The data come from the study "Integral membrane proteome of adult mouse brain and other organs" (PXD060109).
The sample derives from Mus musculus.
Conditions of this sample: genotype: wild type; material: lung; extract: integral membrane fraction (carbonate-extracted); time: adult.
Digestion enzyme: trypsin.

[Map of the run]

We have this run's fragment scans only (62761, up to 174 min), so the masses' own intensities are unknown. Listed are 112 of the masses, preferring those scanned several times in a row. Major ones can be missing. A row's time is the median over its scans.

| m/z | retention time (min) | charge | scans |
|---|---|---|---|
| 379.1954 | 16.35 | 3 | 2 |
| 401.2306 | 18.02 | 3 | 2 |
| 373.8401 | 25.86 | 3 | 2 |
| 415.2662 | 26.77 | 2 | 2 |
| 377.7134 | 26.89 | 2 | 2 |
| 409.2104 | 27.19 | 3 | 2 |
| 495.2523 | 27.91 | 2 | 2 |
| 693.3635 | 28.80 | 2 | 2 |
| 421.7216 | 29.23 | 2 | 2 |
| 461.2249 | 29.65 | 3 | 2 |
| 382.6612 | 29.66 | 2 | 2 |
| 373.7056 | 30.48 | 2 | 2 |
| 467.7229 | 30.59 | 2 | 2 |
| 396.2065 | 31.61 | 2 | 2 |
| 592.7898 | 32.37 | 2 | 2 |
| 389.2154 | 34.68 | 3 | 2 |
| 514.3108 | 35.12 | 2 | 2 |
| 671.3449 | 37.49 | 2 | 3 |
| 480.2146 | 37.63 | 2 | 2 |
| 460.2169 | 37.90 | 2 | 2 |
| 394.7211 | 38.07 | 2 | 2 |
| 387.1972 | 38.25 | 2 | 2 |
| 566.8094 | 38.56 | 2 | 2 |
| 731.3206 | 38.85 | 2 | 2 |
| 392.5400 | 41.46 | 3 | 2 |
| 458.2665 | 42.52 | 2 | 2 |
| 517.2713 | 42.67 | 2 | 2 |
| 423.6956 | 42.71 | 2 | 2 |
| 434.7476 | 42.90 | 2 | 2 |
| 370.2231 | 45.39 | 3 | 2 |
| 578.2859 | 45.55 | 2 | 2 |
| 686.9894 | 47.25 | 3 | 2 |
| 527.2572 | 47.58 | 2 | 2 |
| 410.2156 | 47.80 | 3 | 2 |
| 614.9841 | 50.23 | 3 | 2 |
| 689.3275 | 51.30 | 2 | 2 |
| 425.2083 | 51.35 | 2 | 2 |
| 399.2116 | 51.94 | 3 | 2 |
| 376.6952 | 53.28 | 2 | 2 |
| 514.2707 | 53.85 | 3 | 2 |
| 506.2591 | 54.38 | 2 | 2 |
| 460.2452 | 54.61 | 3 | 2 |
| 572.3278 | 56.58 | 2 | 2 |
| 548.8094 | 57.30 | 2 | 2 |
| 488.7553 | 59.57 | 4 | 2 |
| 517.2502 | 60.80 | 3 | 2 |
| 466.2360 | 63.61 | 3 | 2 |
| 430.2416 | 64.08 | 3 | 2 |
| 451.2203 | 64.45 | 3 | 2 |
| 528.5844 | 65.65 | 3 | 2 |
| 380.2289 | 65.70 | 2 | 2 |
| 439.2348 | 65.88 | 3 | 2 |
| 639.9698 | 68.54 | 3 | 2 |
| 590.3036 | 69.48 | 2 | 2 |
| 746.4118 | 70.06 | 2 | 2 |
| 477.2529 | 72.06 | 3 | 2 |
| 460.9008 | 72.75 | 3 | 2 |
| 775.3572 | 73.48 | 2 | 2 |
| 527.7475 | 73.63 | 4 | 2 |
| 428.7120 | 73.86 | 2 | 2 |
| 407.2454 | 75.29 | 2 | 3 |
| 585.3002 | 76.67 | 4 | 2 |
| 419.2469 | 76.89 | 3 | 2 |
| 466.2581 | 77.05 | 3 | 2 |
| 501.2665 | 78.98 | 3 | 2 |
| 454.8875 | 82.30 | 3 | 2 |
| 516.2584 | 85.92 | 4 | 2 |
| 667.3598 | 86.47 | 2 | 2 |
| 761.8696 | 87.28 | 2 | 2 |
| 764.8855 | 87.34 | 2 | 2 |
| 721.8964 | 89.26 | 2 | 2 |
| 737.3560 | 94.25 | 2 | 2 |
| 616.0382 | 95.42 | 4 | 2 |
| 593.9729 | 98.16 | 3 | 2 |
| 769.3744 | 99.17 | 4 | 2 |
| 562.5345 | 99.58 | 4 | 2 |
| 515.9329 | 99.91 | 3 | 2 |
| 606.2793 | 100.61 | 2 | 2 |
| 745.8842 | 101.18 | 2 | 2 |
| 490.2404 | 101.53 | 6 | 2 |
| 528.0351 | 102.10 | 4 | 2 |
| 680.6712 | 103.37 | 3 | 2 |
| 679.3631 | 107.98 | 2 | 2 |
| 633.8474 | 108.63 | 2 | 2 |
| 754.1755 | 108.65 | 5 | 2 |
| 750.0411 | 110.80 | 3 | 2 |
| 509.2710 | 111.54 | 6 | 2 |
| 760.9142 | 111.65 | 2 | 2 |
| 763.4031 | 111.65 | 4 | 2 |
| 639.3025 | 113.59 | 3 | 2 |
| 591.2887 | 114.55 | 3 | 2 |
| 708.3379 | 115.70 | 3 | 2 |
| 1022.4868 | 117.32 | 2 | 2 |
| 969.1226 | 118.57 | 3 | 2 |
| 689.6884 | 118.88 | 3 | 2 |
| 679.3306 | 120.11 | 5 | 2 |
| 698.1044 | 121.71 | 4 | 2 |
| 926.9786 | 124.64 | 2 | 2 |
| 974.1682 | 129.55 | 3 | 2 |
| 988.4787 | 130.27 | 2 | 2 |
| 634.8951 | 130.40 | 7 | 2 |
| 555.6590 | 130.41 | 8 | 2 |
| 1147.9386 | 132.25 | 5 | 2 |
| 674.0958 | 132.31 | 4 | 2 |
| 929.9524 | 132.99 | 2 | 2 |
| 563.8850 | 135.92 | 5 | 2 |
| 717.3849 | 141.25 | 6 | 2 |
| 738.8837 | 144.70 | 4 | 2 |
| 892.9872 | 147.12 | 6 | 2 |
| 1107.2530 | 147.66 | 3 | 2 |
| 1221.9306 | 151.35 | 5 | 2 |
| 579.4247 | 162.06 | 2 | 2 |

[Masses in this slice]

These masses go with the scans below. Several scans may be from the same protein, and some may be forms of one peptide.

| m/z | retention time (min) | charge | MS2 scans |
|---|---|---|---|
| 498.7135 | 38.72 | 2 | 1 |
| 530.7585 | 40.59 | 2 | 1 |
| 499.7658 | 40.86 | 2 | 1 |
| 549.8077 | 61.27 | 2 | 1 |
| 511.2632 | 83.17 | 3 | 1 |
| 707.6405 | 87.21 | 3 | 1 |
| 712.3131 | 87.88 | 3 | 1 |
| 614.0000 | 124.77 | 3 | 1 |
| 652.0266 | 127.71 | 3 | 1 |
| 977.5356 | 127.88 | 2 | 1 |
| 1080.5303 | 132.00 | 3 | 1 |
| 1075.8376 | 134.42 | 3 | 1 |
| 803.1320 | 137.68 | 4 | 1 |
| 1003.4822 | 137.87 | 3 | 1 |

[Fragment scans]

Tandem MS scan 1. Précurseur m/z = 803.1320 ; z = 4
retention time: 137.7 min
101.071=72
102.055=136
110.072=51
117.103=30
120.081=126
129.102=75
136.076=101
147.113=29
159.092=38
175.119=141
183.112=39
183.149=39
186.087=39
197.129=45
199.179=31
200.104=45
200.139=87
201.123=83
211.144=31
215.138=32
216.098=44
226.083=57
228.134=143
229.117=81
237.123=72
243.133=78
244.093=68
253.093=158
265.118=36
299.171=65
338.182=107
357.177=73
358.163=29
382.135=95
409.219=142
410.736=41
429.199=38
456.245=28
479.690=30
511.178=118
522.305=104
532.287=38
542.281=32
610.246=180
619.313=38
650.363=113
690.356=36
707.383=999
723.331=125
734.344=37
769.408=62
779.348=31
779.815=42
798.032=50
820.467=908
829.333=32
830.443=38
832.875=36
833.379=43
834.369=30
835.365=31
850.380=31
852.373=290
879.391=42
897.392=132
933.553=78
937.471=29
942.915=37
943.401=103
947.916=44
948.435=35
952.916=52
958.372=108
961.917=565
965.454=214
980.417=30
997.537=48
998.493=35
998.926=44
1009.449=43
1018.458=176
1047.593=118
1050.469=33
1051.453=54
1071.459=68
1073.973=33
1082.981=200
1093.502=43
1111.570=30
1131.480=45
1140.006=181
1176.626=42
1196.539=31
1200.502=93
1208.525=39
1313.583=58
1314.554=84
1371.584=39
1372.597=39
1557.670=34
Peptide call: VQLDLAEIDLSQGAAQWYDLMDDRDKGGS, 90%
From: Extended synaptotagmin-1 (Esyt1, Q3U7R1)
Assignments: [(101.071, "Imm-Q"), (102.055, "Imm-E"), (136.076, "Imm-Y"), (159.092, "Imm-W"), (200.139, "a2"), (228.134, "b2"), (456.245, "b4"), (619.313, "y6"), (734.344, "y7"), (769.408, "b7"), (779.348, "y13²⁺"), (834.369, "y14-H2O²⁺"), (942.915, "y17²⁺"), (980.417, "y9"), (997.537, "b9"), (1050.469, "y19²⁺"), (1093.502, "y10"), (1208.525, "y11"), (1371.584, "y12"), (1372.597, "y12+i"), (1557.670, "y13")]

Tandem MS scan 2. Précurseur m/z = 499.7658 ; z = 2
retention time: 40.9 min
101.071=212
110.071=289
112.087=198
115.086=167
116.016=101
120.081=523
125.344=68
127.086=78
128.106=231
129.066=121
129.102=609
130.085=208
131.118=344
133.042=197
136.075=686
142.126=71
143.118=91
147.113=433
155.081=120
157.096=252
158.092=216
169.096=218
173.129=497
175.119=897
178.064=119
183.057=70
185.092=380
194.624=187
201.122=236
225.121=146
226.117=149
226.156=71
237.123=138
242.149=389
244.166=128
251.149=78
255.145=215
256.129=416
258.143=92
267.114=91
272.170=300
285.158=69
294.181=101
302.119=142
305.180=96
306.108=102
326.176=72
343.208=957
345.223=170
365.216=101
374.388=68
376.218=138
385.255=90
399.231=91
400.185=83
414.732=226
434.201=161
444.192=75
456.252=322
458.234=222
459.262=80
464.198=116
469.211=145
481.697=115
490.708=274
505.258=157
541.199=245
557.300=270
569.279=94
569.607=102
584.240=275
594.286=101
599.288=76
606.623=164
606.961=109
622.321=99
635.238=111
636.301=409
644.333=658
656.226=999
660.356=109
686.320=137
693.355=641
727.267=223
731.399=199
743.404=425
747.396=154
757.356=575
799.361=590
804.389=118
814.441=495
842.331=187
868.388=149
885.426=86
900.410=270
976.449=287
Peptide call: SPAVSPDVAR, 99%
From: Sphingosine-1-phosphate transporter MFSD2B (Mfsd2b, Q3T9M1)
Assignments: [(112.087, "Imm-R-NH3"), (157.096, "a2"), (158.092, "y1-NH3"), (175.119, "y1"), (185.092, "b2"), (256.129, "b3"), (258.143, "int. AVS"), (345.223, "y3"), (456.252, "y9²⁺"), (557.300, "y5"), (636.301, "b7-H2O"), (644.333, "y6"), (743.404, "y7"), (814.441, "y8")]
Probable second peptide in the scan: VTYMEASAK (2+), giving y1 147.113, b2 201.122, y3 305.180, y4 376.218, y5 505.258, y7 799.361, y8 900.410

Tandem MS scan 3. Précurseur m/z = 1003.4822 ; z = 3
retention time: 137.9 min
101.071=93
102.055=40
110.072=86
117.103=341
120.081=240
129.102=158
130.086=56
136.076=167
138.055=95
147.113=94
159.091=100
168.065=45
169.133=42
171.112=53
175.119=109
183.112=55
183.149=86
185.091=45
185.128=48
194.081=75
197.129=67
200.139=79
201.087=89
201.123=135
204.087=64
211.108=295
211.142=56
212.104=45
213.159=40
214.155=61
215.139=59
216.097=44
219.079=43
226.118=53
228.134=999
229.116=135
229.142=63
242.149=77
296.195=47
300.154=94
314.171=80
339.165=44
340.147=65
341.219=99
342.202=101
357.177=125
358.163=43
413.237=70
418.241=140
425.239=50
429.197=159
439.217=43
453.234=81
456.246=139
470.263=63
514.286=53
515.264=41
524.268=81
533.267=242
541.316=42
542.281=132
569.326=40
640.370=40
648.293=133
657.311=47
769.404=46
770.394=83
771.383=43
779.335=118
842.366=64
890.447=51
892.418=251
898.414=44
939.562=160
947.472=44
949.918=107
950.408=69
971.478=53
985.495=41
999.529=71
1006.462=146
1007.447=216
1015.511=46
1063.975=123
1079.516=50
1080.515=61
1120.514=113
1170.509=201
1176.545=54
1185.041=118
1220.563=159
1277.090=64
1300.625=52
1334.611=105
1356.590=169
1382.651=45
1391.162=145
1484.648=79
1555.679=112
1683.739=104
Compared with scan 1, the neutral mass is about 201.07 Da lighter. The peaks in common include scan 1's b2, b4 and b7. Shifted by that mass: scan 1's y6 to 418.241 (y3 here), y7 to 533.267 (y4 here), y9 to 779.335 (y6 here), y10 to 892.418 (y7 here), y11 to 1007.447 (y8 here).
Peptide call: VQLDLAEIDLSQGAAQWYDLMDDRDK, 99%
From: Extended synaptotagmin-1 (Esyt1, Q3U7R1)
Assignments: [(101.071, "Imm-Q"), (102.055, "Imm-E"), (129.102, "y1-H2O"), (130.086, "y1-NH3"), (136.076, "Imm-Y"), (147.113, "y1"), (159.091, "Imm-W"), (183.112, "int. LS-H2O"), (185.128, "int. LA"), (200.139, "a2"), (201.087, "int. AE"), (201.123, "int. LS"), (211.108, "b2-NH3"), (214.155, "int. QL-CO"), (216.097, "int. SQ"), (228.134, "b2"), (242.149, "int. QL"), (300.154, "int. DLA"), (314.171, "int. LAE"), (341.219, "b3"), (342.202, "int. LDL"), (357.177, "int. QLD"), (358.163, "int. EID"), (413.237, "int. LDLA"), (418.241, "y3"), (429.197, "int. DLAE"), (439.217, "b4-NH3"), (456.246, "b4"), (470.263, "int. QLDL"), (533.267, "y4"), (569.326, "b5"), (640.370, "b6"), (648.293, "y5"), (769.404, "b7"), (779.335, "y6"), (842.366, "y14²⁺"), (892.418, "y7"), (949.918, "y16²⁺"), (1006.462, "y17²⁺"), (1007.447, "y8"), (1063.975, "y18²⁺"), (1120.514, "y19²⁺"), (1170.509, "y9"), (1185.041, "y20²⁺"), (1220.563, "y21²⁺"), (1277.090, "y22²⁺"), (1334.611, "y23²⁺"), (1356.590, "y10"), (1382.651, "y24-NH3²⁺"), (1391.162, "y24²⁺"), (1484.648, "y11"), (1555.679, "y12"), (1683.739, "y14")]

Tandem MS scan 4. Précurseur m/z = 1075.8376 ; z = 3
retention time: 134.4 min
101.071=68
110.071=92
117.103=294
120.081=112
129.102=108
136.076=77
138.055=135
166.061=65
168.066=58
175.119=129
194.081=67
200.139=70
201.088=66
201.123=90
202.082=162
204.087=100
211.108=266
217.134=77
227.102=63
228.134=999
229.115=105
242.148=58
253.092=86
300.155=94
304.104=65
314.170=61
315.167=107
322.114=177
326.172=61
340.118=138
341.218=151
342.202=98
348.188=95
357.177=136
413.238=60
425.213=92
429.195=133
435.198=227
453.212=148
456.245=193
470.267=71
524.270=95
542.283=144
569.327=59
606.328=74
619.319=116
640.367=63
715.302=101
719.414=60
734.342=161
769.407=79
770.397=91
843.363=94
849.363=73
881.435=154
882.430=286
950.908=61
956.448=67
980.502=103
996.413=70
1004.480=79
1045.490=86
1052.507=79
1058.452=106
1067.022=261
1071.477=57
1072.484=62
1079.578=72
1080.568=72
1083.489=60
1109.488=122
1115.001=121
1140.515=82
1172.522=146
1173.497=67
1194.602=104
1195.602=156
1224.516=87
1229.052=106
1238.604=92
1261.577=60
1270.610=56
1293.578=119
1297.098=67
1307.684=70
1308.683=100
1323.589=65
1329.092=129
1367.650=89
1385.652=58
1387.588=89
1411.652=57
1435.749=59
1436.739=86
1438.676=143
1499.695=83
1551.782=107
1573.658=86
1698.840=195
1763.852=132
Relative to scan 1, this peptide measures about 15.99 Da heavier. The peaks in common include scan 1's b2, b4, b7, y6 and y7. Shifted by that mass: that scan's y9 to 996.413, y10 to 1109.488, y11 to 1224.516, y12 to 1387.588, y13 to 1573.658.
Peptide call: VQLDLAEIDLSQGAAQWYDLM[Oxidation]DDRDKGGS, 99%
From: Extended synaptotagmin-1 (Esyt1, Q3U7R1)
Assignments: [(101.071, "Imm-Q"), (136.076, "Imm-Y"), (200.139, "a2"), (202.082, "y3-H2O"), (211.108, "b2-NH3"), (228.134, "b2"), (300.155, "int. DLA"), (314.170, "int. LAE"), (341.218, "b3"), (342.202, "int. LDL"), (348.188, "y4"), (357.177, "int. QLD"), (413.238, "int. LDLA"), (429.195, "int. DLAE"), (456.245, "b4"), (569.327, "b5"), (619.319, "y6"), (640.367, "b6"), (734.342, "y7"), (769.407, "b7"), (849.363, "y8"), (950.908, "y17²⁺"), (980.502, "b9-NH3"), (996.413, "y9"), (1045.490, "y10-CH4SO"), (1058.452, "y19²⁺"), (1109.488, "y10"), (1115.001, "y20²⁺"), (1140.515, "y21-CH4SO²⁺"), (1172.522, "y21²⁺"), (1224.516, "y11"), (1229.052, "y22²⁺"), (1261.577, "y23-CH4SO²⁺"), (1293.578, "y23²⁺"), (1297.098, "y24-CH4SO²⁺"), (1307.684, "b12-H2O"), (1308.683, "b12-NH3"), (1323.589, "y12-CH4SO"), (1329.092, "y24²⁺"), (1385.652, "y25²⁺"), (1387.588, "y12"), (1435.749, "b14-H2O"), (1436.739, "b14-NH3"), (1499.695, "y27²⁺"), (1573.658, "y13")]

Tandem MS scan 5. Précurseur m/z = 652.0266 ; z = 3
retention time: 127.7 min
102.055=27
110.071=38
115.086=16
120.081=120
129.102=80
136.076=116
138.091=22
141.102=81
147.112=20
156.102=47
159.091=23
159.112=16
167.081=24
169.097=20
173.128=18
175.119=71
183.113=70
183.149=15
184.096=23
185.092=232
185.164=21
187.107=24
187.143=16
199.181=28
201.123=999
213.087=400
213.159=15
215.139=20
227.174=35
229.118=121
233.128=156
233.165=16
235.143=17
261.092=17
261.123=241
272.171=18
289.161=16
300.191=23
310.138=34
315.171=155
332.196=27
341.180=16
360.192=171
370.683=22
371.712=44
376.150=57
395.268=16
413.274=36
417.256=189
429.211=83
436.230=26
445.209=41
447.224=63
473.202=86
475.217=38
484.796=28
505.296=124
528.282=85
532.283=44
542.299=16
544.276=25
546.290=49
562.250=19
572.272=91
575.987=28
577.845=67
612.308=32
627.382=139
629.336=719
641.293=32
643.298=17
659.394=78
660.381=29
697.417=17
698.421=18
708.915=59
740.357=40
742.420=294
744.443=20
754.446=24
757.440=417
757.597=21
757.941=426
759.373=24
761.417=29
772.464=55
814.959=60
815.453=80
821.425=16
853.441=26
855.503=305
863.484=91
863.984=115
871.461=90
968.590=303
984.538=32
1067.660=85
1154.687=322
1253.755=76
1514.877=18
Peptide call: DLPDPYVSVLLLPDKNR, 99%
From: Extended synaptotagmin-1 (Esyt1, Q3U7R1)
Assignments: [(136.076, "Imm-Y"), (159.112, "int. VS-CO"), (169.097, "int. VS-H2O"), (175.119, "y1"), (185.092, "int. PD-CO"), (185.164, "int. VL-CO"), (187.107, "int. VS"), (199.181, "int. LL-CO"), (201.123, "a2"), (213.087, "int. PD"), (213.159, "int. VL"), (227.174, "int. LL"), (229.118, "b2"), (233.128, "int. PY-CO"), (261.123, "int. PY"), (289.161, "y2"), (300.191, "int. SVL"), (310.138, "int. PDP"), (315.171, "y5²⁺"), (341.180, "int. PDK"), (360.192, "int. PYV"), (371.712, "y6²⁺"), (376.150, "int. DPY"), (413.274, "int. SVLL"), (417.256, "y3"), (447.224, "int. PYVS"), (473.202, "int. PDPY"), (475.217, "int. DPYV"), (484.796, "y8²⁺"), (532.283, "y4"), (546.290, "int. PYVSV"), (572.272, "int. PDPYV"), (575.987, "y15³⁺"), (577.845, "y10²⁺"), (612.308, "y5-NH3"), (627.382, "y11²⁺"), (629.336, "y5"), (708.915, "y12²⁺"), (742.420, "y6"), (757.440, "y13²⁺"), (757.941, "y13²⁺+i"), (814.959, "y14²⁺"), (855.503, "y7"), (863.484, "y15²⁺"), (863.984, "y15²⁺+i"), (968.590, "y8"), (1067.660, "y9"), (1154.687, "y10"), (1253.755, "y11")]

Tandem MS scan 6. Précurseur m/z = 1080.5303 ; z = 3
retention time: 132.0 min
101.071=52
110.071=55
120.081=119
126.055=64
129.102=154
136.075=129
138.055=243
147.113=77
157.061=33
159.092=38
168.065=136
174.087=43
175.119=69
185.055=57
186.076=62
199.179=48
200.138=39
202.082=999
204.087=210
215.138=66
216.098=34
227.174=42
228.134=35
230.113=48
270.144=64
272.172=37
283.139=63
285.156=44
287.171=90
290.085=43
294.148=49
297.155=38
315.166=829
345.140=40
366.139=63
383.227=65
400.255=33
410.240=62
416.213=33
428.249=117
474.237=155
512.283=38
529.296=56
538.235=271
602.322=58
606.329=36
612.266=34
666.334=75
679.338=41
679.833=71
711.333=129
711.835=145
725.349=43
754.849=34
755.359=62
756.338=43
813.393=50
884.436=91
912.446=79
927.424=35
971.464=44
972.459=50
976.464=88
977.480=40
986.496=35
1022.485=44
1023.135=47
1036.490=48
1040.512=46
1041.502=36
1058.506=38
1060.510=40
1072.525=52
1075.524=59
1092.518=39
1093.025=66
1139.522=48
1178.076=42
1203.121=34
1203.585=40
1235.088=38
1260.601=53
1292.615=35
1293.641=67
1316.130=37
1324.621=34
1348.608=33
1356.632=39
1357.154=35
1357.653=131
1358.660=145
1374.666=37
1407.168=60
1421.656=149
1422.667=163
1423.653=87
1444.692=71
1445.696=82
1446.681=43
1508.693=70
Peptide call: SNLLTQDNGILTFSNLSPGQYYFKPM[Oxidation]M[Oxidation]K, 99%
From: BOS complex subunit NOMO1 (Nomo1, Q6GQT9)
Assignments: [(101.071, "Imm-Q"), (120.081, "Imm-F"), (129.102, "y1-H2O"), (136.075, "Imm-Y"), (147.113, "y1"), (174.087, "a2"), (185.055, "b2-NH3"), (199.179, "int. LL-CO"), (200.138, "int. NL-CO"), (202.082, "b2"), (215.138, "int. LT"), (227.174, "int. LL"), (228.134, "int. NL"), (230.113, "int. TQ"), (283.139, "int. PGQ"), (285.156, "int. NGI"), (287.171, "a3"), (294.148, "y2"), (297.155, "b3-H2O"), (315.166, "b3"), (345.140, "int. TQD"), (400.255, "a4"), (410.240, "b4-H2O"), (428.249, "b4"), (474.237, "y4-CH4SO"), (529.296, "b5"), (538.235, "y4"), (666.334, "y5"), (679.338, "y11-CH4SO²⁺"), (711.333, "y11²⁺"), (711.835, "y11²⁺+i"), (754.849, "y12²⁺"), (755.359, "b7-NH3"), (756.338, "int. PGQYYF"), (813.393, "y6"), (976.464, "y7"), (1075.524, "y8-CH4SO"), (1092.518, "y18²⁺"), (1093.025, "y18²⁺+i"), (1139.522, "y8"), (1203.585, "y9-CH4SO"), (1260.601, "y10-CH4SO"), (1357.653, "y11-CH4SO"), (1358.660, "y11-CH4SO+i"), (1421.656, "y11"), (1422.667, "y11+i"), (1444.692, "y12-CH4SO"), (1445.696, "y12-CH4SO+i"), (1508.693, "y12")]

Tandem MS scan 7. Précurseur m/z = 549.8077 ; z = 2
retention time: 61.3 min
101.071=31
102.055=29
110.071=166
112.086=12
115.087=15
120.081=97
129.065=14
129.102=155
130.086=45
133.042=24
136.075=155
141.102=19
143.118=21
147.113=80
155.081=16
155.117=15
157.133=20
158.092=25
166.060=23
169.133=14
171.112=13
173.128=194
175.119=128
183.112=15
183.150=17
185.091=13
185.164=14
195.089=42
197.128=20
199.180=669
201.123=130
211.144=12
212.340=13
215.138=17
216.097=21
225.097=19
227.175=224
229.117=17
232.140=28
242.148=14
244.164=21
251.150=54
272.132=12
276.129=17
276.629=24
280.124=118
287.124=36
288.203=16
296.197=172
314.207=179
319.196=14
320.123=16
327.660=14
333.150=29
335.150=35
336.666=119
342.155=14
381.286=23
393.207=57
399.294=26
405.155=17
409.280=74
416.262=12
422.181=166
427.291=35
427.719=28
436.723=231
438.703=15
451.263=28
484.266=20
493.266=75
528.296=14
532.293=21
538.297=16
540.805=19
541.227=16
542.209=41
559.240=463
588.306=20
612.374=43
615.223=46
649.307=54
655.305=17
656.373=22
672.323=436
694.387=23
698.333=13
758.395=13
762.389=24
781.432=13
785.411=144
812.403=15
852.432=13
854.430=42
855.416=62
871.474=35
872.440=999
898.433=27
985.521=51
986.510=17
Peptide call: LISIIHSC[Carbamidomethyl]R, 99%
From: Extended synaptotagmin-1 (Esyt1, Q3U7R1)
Assignments: [(110.071, "Imm-H"), (112.086, "Imm-R-NH3"), (133.042, "Imm-C(cam)"), (158.092, "y1-NH3"), (173.128, "int. IS-CO"), (175.119, "y1"), (183.112, "int. IS-H2O"), (199.180, "a2"), (201.123, "int. IS"), (225.097, "int. HS"), (227.175, "b2"), (251.150, "int. IH"), (280.124, "y4²⁺"), (296.197, "b3-H2O"), (314.207, "b3"), (327.660, "y5-H2O²⁺"), (335.150, "y2"), (336.666, "y5²⁺"), (393.207, "y6²⁺"), (399.294, "a4"), (405.155, "y3-NH3"), (409.280, "b4-H2O"), (422.181, "y3"), (427.291, "b4"), (427.719, "y7-H2O²⁺"), (436.723, "y7²⁺"), (451.263, "int. SIIH"), (493.266, "y8²⁺"), (540.805, "precursor-H2O²⁺"), (541.227, "y4-H2O"), (542.209, "y4-NH3"), (559.240, "y4"), (672.323, "y5"), (785.411, "y6"), (854.430, "y7-H2O"), (855.416, "y7-NH3"), (872.440, "y7"), (985.521, "y8")]

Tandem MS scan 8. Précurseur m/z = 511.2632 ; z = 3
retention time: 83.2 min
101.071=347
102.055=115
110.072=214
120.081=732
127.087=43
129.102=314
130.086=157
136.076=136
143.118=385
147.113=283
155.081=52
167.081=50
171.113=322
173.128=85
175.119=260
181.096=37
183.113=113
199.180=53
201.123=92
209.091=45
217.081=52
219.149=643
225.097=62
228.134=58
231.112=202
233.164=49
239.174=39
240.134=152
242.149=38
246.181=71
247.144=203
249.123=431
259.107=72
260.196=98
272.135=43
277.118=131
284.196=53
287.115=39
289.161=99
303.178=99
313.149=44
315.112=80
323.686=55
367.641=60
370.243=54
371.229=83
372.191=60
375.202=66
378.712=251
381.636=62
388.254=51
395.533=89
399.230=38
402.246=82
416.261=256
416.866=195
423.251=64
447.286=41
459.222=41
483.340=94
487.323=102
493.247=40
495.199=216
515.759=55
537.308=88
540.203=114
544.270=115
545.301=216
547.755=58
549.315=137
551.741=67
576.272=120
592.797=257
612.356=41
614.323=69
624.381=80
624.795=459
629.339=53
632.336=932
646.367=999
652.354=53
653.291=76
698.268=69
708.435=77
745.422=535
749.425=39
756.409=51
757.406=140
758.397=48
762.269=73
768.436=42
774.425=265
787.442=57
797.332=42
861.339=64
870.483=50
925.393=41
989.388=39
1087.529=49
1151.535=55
Peptide call: GLLPGC[Carbamidomethyl]M[Oxidation]YHVQLK, 99%
From: BOS complex subunit NOMO1 (Nomo1, Q6GQT9)
Assignments: [(101.071, "Imm-Q"), (110.072, "Imm-H"), (129.102, "y1-H2O"), (130.086, "y1-NH3"), (136.076, "Imm-Y"), (143.118, "a2"), (147.113, "y1"), (171.113, "b2"), (260.196, "y2"), (284.196, "b3"), (370.243, "y3-H2O"), (371.229, "y3-NH3"), (388.254, "y3"), (416.866, "y10³⁺"), (487.323, "y4"), (515.759, "y8-CH4SO²⁺"), (544.270, "y9-CH4SO²⁺"), (547.755, "y8²⁺"), (576.272, "y9²⁺"), (592.797, "y10-CH4SO²⁺"), (624.381, "y5"), (624.795, "y10²⁺"), (787.442, "y6"), (870.483, "y7-CH4SO"), (1087.529, "y9-CH4SO"), (1151.535, "y9")]
Probable second peptide in the scan: FVQPFLNR (2+), giving y1 175.119, b2 247.144, y2 289.161, b3 375.202, y3 402.246, y4 549.315, y5 646.367, y6 774.425

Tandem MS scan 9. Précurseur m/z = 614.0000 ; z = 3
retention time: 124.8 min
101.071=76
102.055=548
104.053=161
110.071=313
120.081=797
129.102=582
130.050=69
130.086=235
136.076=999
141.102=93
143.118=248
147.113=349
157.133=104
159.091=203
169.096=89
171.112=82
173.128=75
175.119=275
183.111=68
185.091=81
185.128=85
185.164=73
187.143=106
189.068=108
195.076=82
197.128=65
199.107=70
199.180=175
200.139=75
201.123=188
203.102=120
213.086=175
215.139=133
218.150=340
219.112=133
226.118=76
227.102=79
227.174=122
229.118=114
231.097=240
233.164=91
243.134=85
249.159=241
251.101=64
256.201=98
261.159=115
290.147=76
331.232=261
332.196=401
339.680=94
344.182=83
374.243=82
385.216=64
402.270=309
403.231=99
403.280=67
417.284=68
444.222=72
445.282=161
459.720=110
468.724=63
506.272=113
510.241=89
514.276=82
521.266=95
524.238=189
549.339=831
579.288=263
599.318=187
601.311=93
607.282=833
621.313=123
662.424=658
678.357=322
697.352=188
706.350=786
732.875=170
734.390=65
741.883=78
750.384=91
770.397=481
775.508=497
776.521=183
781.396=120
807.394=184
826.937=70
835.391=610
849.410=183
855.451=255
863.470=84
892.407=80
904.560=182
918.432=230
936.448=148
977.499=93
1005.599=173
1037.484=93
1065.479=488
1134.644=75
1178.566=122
Peptide call: ARESYVETELIFALAK, 99%
From: Clathrin heavy chain 1 (Cltc, Q68FD5)
Assignments: [(102.055, "Imm-E"), (120.081, "Imm-F"), (129.102, "y1-H2O"), (130.086, "y1-NH3"), (136.076, "Imm-Y"), (147.113, "y1"), (157.133, "int. AL-CO"), (185.128, "int. AL"), (199.180, "int. LI-CO"), (200.139, "y2-H2O"), (201.123, "y2-NH3"), (203.102, "int. ET-CO"), (213.086, "int. ET-H2O"), (215.139, "int. EL-CO"), (218.150, "y2"), (219.112, "int. FA"), (227.174, "int. LI"), (229.118, "int. VE"), (231.097, "int. ET"), (233.164, "int. IF-CO"), (243.134, "int. EL"), (251.101, "int. SY"), (261.159, "int. IF"), (331.232, "y3"), (332.196, "int. IFA"), (344.182, "int. TEL"), (374.243, "int. LIF"), (402.270, "y4"), (403.231, "int. FALA"), (444.222, "b4"), (445.282, "int. LIFA"), (459.720, "b8-H2O²⁺"), (468.724, "b8²⁺"), (524.238, "b9-H2O²⁺"), (549.339, "y5"), (579.288, "a5"), (607.282, "b5"), (662.424, "y6"), (678.357, "a6"), (706.350, "b6"), (775.508, "y7"), (807.394, "a7"), (835.391, "b7"), (904.560, "y8"), (918.432, "b8-H2O"), (936.448, "b8"), (1005.599, "y9"), (1037.484, "a9"), (1065.479, "b9"), (1134.644, "y10"), (1178.566, "b10")]

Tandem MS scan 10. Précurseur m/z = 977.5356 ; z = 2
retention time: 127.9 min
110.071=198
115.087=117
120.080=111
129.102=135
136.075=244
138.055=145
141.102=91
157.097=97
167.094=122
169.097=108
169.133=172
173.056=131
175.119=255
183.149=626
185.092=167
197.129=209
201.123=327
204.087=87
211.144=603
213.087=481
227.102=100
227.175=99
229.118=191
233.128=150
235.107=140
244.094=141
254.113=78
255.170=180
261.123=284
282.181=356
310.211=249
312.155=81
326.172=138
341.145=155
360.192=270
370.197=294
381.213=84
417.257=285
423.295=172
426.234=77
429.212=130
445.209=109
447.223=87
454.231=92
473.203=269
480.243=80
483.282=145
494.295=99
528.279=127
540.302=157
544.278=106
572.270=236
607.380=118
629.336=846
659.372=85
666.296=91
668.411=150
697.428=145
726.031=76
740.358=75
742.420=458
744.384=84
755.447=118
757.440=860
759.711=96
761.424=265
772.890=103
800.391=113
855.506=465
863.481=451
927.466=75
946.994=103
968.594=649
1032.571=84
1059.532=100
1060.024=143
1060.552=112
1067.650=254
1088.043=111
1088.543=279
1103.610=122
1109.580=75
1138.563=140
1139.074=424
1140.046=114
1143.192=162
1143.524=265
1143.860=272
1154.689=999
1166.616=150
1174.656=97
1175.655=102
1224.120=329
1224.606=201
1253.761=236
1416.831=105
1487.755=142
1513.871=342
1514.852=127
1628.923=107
Same neutral mass as scan 5, at another charge and at about the same time. The peaks in common include that scan's y6, y7, y8, y9, y10, y11, y13²⁺ and y15²⁺.
Peptide call: DLPDPYVSVLLLPDKNR, 99%
From: Extended synaptotagmin-1 (Esyt1, Q3U7R1)
Assignments: [(136.075, "Imm-Y"), (175.119, "y1"), (201.123, "a2"), (229.118, "b2"), (326.172, "b3"), (360.192, "int. PYV"), (417.257, "y3"), (447.223, "int. PYVS"), (473.203, "int. PDPY"), (572.270, "int. PDPYV"), (629.336, "y5"), (659.372, "int. PYVSVL"), (742.420, "y6"), (757.440, "y13²⁺"), (800.391, "b7"), (855.506, "y7"), (863.481, "y15²⁺"), (968.594, "y8"), (1067.650, "y9"), (1154.689, "y10"), (1253.761, "y11"), (1416.831, "y12"), (1513.871, "y13")]

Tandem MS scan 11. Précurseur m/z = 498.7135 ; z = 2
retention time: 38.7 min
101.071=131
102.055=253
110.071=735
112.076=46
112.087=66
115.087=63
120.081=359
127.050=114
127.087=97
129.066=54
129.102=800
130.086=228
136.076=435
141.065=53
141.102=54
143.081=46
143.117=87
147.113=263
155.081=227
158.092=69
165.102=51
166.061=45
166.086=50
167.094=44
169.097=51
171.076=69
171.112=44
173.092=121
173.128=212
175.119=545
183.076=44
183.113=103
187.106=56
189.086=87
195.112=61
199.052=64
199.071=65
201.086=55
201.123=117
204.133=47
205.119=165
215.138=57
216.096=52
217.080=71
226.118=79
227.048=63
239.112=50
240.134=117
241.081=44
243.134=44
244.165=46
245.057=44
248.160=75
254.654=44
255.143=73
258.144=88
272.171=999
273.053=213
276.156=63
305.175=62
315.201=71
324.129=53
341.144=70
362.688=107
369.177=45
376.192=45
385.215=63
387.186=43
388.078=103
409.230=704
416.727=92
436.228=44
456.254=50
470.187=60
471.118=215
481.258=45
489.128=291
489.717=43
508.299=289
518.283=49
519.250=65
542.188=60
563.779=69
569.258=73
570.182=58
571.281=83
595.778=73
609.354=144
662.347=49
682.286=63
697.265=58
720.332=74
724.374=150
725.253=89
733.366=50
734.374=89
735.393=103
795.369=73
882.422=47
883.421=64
Peptide call: C[Pyro-carbamidomethyl]EDTVHPR, 75%
From: Sphingosine-1-phosphate transporter MFSD2B (Mfsd2b, Q3T9M1), if the peptide is right
Assignments: [(102.055, "Imm-E"), (110.071, "Imm-H"), (112.087, "Imm-R-NH3"), (158.092, "y1-NH3"), (175.119, "y1"), (245.057, "a2"), (254.654, "y4²⁺"), (255.143, "y2-NH3"), (272.171, "y2"), (273.053, "b2"), (305.175, "y5²⁺"), (362.688, "y6²⁺"), (388.078, "b3"), (409.230, "y3"), (471.118, "b4-H2O"), (489.128, "b4"), (508.299, "y4"), (570.182, "b5-H2O"), (609.354, "y5"), (697.265, "a6"), (724.374, "y6"), (725.253, "b6")]

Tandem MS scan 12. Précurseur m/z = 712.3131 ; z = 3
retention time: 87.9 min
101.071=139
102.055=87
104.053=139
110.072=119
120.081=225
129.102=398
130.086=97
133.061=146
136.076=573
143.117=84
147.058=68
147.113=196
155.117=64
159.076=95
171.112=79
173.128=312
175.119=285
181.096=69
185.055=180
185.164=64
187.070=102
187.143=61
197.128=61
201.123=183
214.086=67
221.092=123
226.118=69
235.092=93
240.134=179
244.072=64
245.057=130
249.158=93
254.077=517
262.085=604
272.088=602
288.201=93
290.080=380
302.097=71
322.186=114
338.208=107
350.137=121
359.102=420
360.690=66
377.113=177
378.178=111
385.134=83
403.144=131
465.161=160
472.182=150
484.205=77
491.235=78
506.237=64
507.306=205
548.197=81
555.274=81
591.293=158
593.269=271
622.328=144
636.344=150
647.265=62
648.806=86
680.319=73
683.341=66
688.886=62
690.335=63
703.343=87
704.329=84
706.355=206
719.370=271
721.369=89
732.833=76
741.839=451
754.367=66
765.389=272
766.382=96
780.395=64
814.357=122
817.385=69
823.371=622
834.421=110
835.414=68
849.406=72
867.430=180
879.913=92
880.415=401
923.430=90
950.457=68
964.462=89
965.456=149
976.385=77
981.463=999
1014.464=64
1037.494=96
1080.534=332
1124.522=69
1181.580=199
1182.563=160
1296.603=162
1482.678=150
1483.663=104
Peptide call: no reliable match

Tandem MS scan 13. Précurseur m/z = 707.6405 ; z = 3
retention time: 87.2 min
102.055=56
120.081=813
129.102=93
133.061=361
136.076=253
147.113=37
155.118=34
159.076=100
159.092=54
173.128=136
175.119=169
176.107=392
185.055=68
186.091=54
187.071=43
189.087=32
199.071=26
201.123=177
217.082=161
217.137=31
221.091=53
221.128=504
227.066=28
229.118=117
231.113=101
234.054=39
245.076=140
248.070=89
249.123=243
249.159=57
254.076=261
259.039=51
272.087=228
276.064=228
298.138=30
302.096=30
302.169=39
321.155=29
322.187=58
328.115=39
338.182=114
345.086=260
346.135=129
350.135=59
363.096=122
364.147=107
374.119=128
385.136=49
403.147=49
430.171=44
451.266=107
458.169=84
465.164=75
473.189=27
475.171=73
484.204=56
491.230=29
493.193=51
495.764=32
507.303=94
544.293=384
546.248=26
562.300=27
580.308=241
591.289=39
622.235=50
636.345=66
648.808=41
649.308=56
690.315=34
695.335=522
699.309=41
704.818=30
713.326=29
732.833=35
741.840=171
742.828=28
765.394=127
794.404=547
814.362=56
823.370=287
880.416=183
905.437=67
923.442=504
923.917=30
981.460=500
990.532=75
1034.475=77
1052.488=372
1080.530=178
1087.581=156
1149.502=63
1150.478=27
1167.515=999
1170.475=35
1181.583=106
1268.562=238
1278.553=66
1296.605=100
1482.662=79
Peptide call: DC[Carbamidomethyl]SIYGEDTVTDEEGKFR, 99%
From: BOS complex subunit NOMO1 (Nomo1, Q6GQT9)
Assignments: [(102.055, "Imm-E"), (120.081, "Imm-F"), (136.076, "Imm-Y"), (175.119, "y1"), (248.070, "a2"), (276.064, "b2"), (302.096, "int. GED"), (302.169, "int. TVT"), (322.187, "y2"), (345.086, "b3-H2O"), (350.135, "int. YGE"), (363.096, "b3"), (374.119, "int. DEE"), (403.147, "int. GEDT"), (458.169, "b4-H2O"), (465.164, "int. YGED"), (491.230, "y8²⁺"), (507.303, "y4"), (591.289, "y10²⁺"), (636.345, "y5"), (648.808, "y11²⁺"), (649.308, "y11²⁺+i"), (704.818, "y12-NH3²⁺"), (713.326, "y12²⁺"), (732.833, "y13-H2O²⁺"), (741.840, "y13²⁺"), (765.394, "y6"), (814.362, "y14-H2O²⁺"), (823.370, "y14²⁺"), (880.416, "y7"), (981.460, "y8"), (1080.530, "y9"), (1181.583, "y10"), (1296.605, "y11"), (1482.662, "y13")]

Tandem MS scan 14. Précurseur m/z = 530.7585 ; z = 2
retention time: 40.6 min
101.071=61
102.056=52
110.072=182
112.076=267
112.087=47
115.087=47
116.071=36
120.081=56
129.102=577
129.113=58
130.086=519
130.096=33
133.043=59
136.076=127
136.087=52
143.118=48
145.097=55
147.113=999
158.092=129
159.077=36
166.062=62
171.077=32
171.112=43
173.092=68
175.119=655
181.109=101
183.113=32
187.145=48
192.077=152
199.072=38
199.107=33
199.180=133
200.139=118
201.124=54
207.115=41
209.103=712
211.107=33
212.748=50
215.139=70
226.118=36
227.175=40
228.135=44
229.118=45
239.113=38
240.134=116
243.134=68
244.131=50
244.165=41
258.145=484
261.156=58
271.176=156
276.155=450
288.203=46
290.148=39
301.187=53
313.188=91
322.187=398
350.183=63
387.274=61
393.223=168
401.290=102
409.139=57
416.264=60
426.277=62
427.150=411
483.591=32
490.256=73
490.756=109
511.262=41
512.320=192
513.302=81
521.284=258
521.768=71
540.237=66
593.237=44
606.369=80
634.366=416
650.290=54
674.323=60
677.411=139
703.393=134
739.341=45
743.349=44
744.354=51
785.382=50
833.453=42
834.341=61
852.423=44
Peptide call: AHIAQLC[Trioxidation]EK, 90%
From: Clathrin heavy chain 1 (Cltc, Q68FD5)
Assignments: [(101.071, "Imm-Q"), (102.056, "Imm-E"), (110.072, "Imm-H"), (129.102, "y1-H2O"), (130.086, "y1-NH3"), (147.113, "y1"), (181.109, "a2"), (209.103, "b2"), (258.145, "y2-H2O"), (276.155, "y2"), (313.188, "int. IAQ"), (322.187, "b3"), (393.223, "b4"), (409.139, "y3-H2O"), (427.150, "y3"), (521.284, "b5"), (540.237, "y4"), (606.369, "a6"), (634.366, "b6")]

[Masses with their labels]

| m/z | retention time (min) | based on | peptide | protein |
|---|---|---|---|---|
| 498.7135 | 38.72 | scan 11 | C[Pyro-carbamidomethyl]EDTVHPR (uncertain) | Mfsd2b, if the peptide is right |
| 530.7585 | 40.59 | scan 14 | AHIAQLC[Trioxidation]EK | Cltc |
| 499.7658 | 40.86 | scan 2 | SPAVSPDVAR | Mfsd2b |
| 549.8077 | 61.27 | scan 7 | LISIIHSC[Carbamidomethyl]R | Esyt1 |
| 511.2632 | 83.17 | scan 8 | GLLPGC[Carbamidomethyl]M[Oxidation]YHVQLK | Nomo1 |
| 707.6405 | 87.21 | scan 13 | DC[Carbamidomethyl]SIYGEDTVTDEEGKFR | Nomo1 |
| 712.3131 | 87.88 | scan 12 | unknown | - |
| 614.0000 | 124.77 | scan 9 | ARESYVETELIFALAK | Cltc |
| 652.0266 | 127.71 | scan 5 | DLPDPYVSVLLLPDKNR | Esyt1 |
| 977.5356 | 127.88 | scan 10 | DLPDPYVSVLLLPDKNR | Esyt1 |
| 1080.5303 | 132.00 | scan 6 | SNLLTQDNGILTFSNLSPGQYYFKPM[Oxidation]M[Oxidation]K | Nomo1 |
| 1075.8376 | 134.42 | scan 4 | VQLDLAEIDLSQGAAQWYDLM[Oxidation]DDRDKGGS | Esyt1 |
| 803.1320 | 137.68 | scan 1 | VQLDLAEIDLSQGAAQWYDLMDDRDKGGS | Esyt1 |
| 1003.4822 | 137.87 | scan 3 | VQLDLAEIDLSQGAAQWYDLMDDRDK | Esyt1 |

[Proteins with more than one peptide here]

- Scans 1, 3, 4, 5, 7 and 10: 4 peptides of Extended synaptotagmin-1 (Esyt1, Q3U7R1). These scans cover residues 976-984, 992-1008 and 1064-1092 of its 1092 residues.
- Scans 6, 8 and 13: 3 peptides of BOS complex subunit NOMO1 (Nomo1, Q6GQT9). These scans cover residues 896-923, 979-996 and 999-1011 of its 1214 residues.
- Scans 9 and 14: 2 peptides of Clathrin heavy chain 1 (Cltc, Q68FD5). These scans cover residues 611-619 and 1164-1179 of its 1675 residues.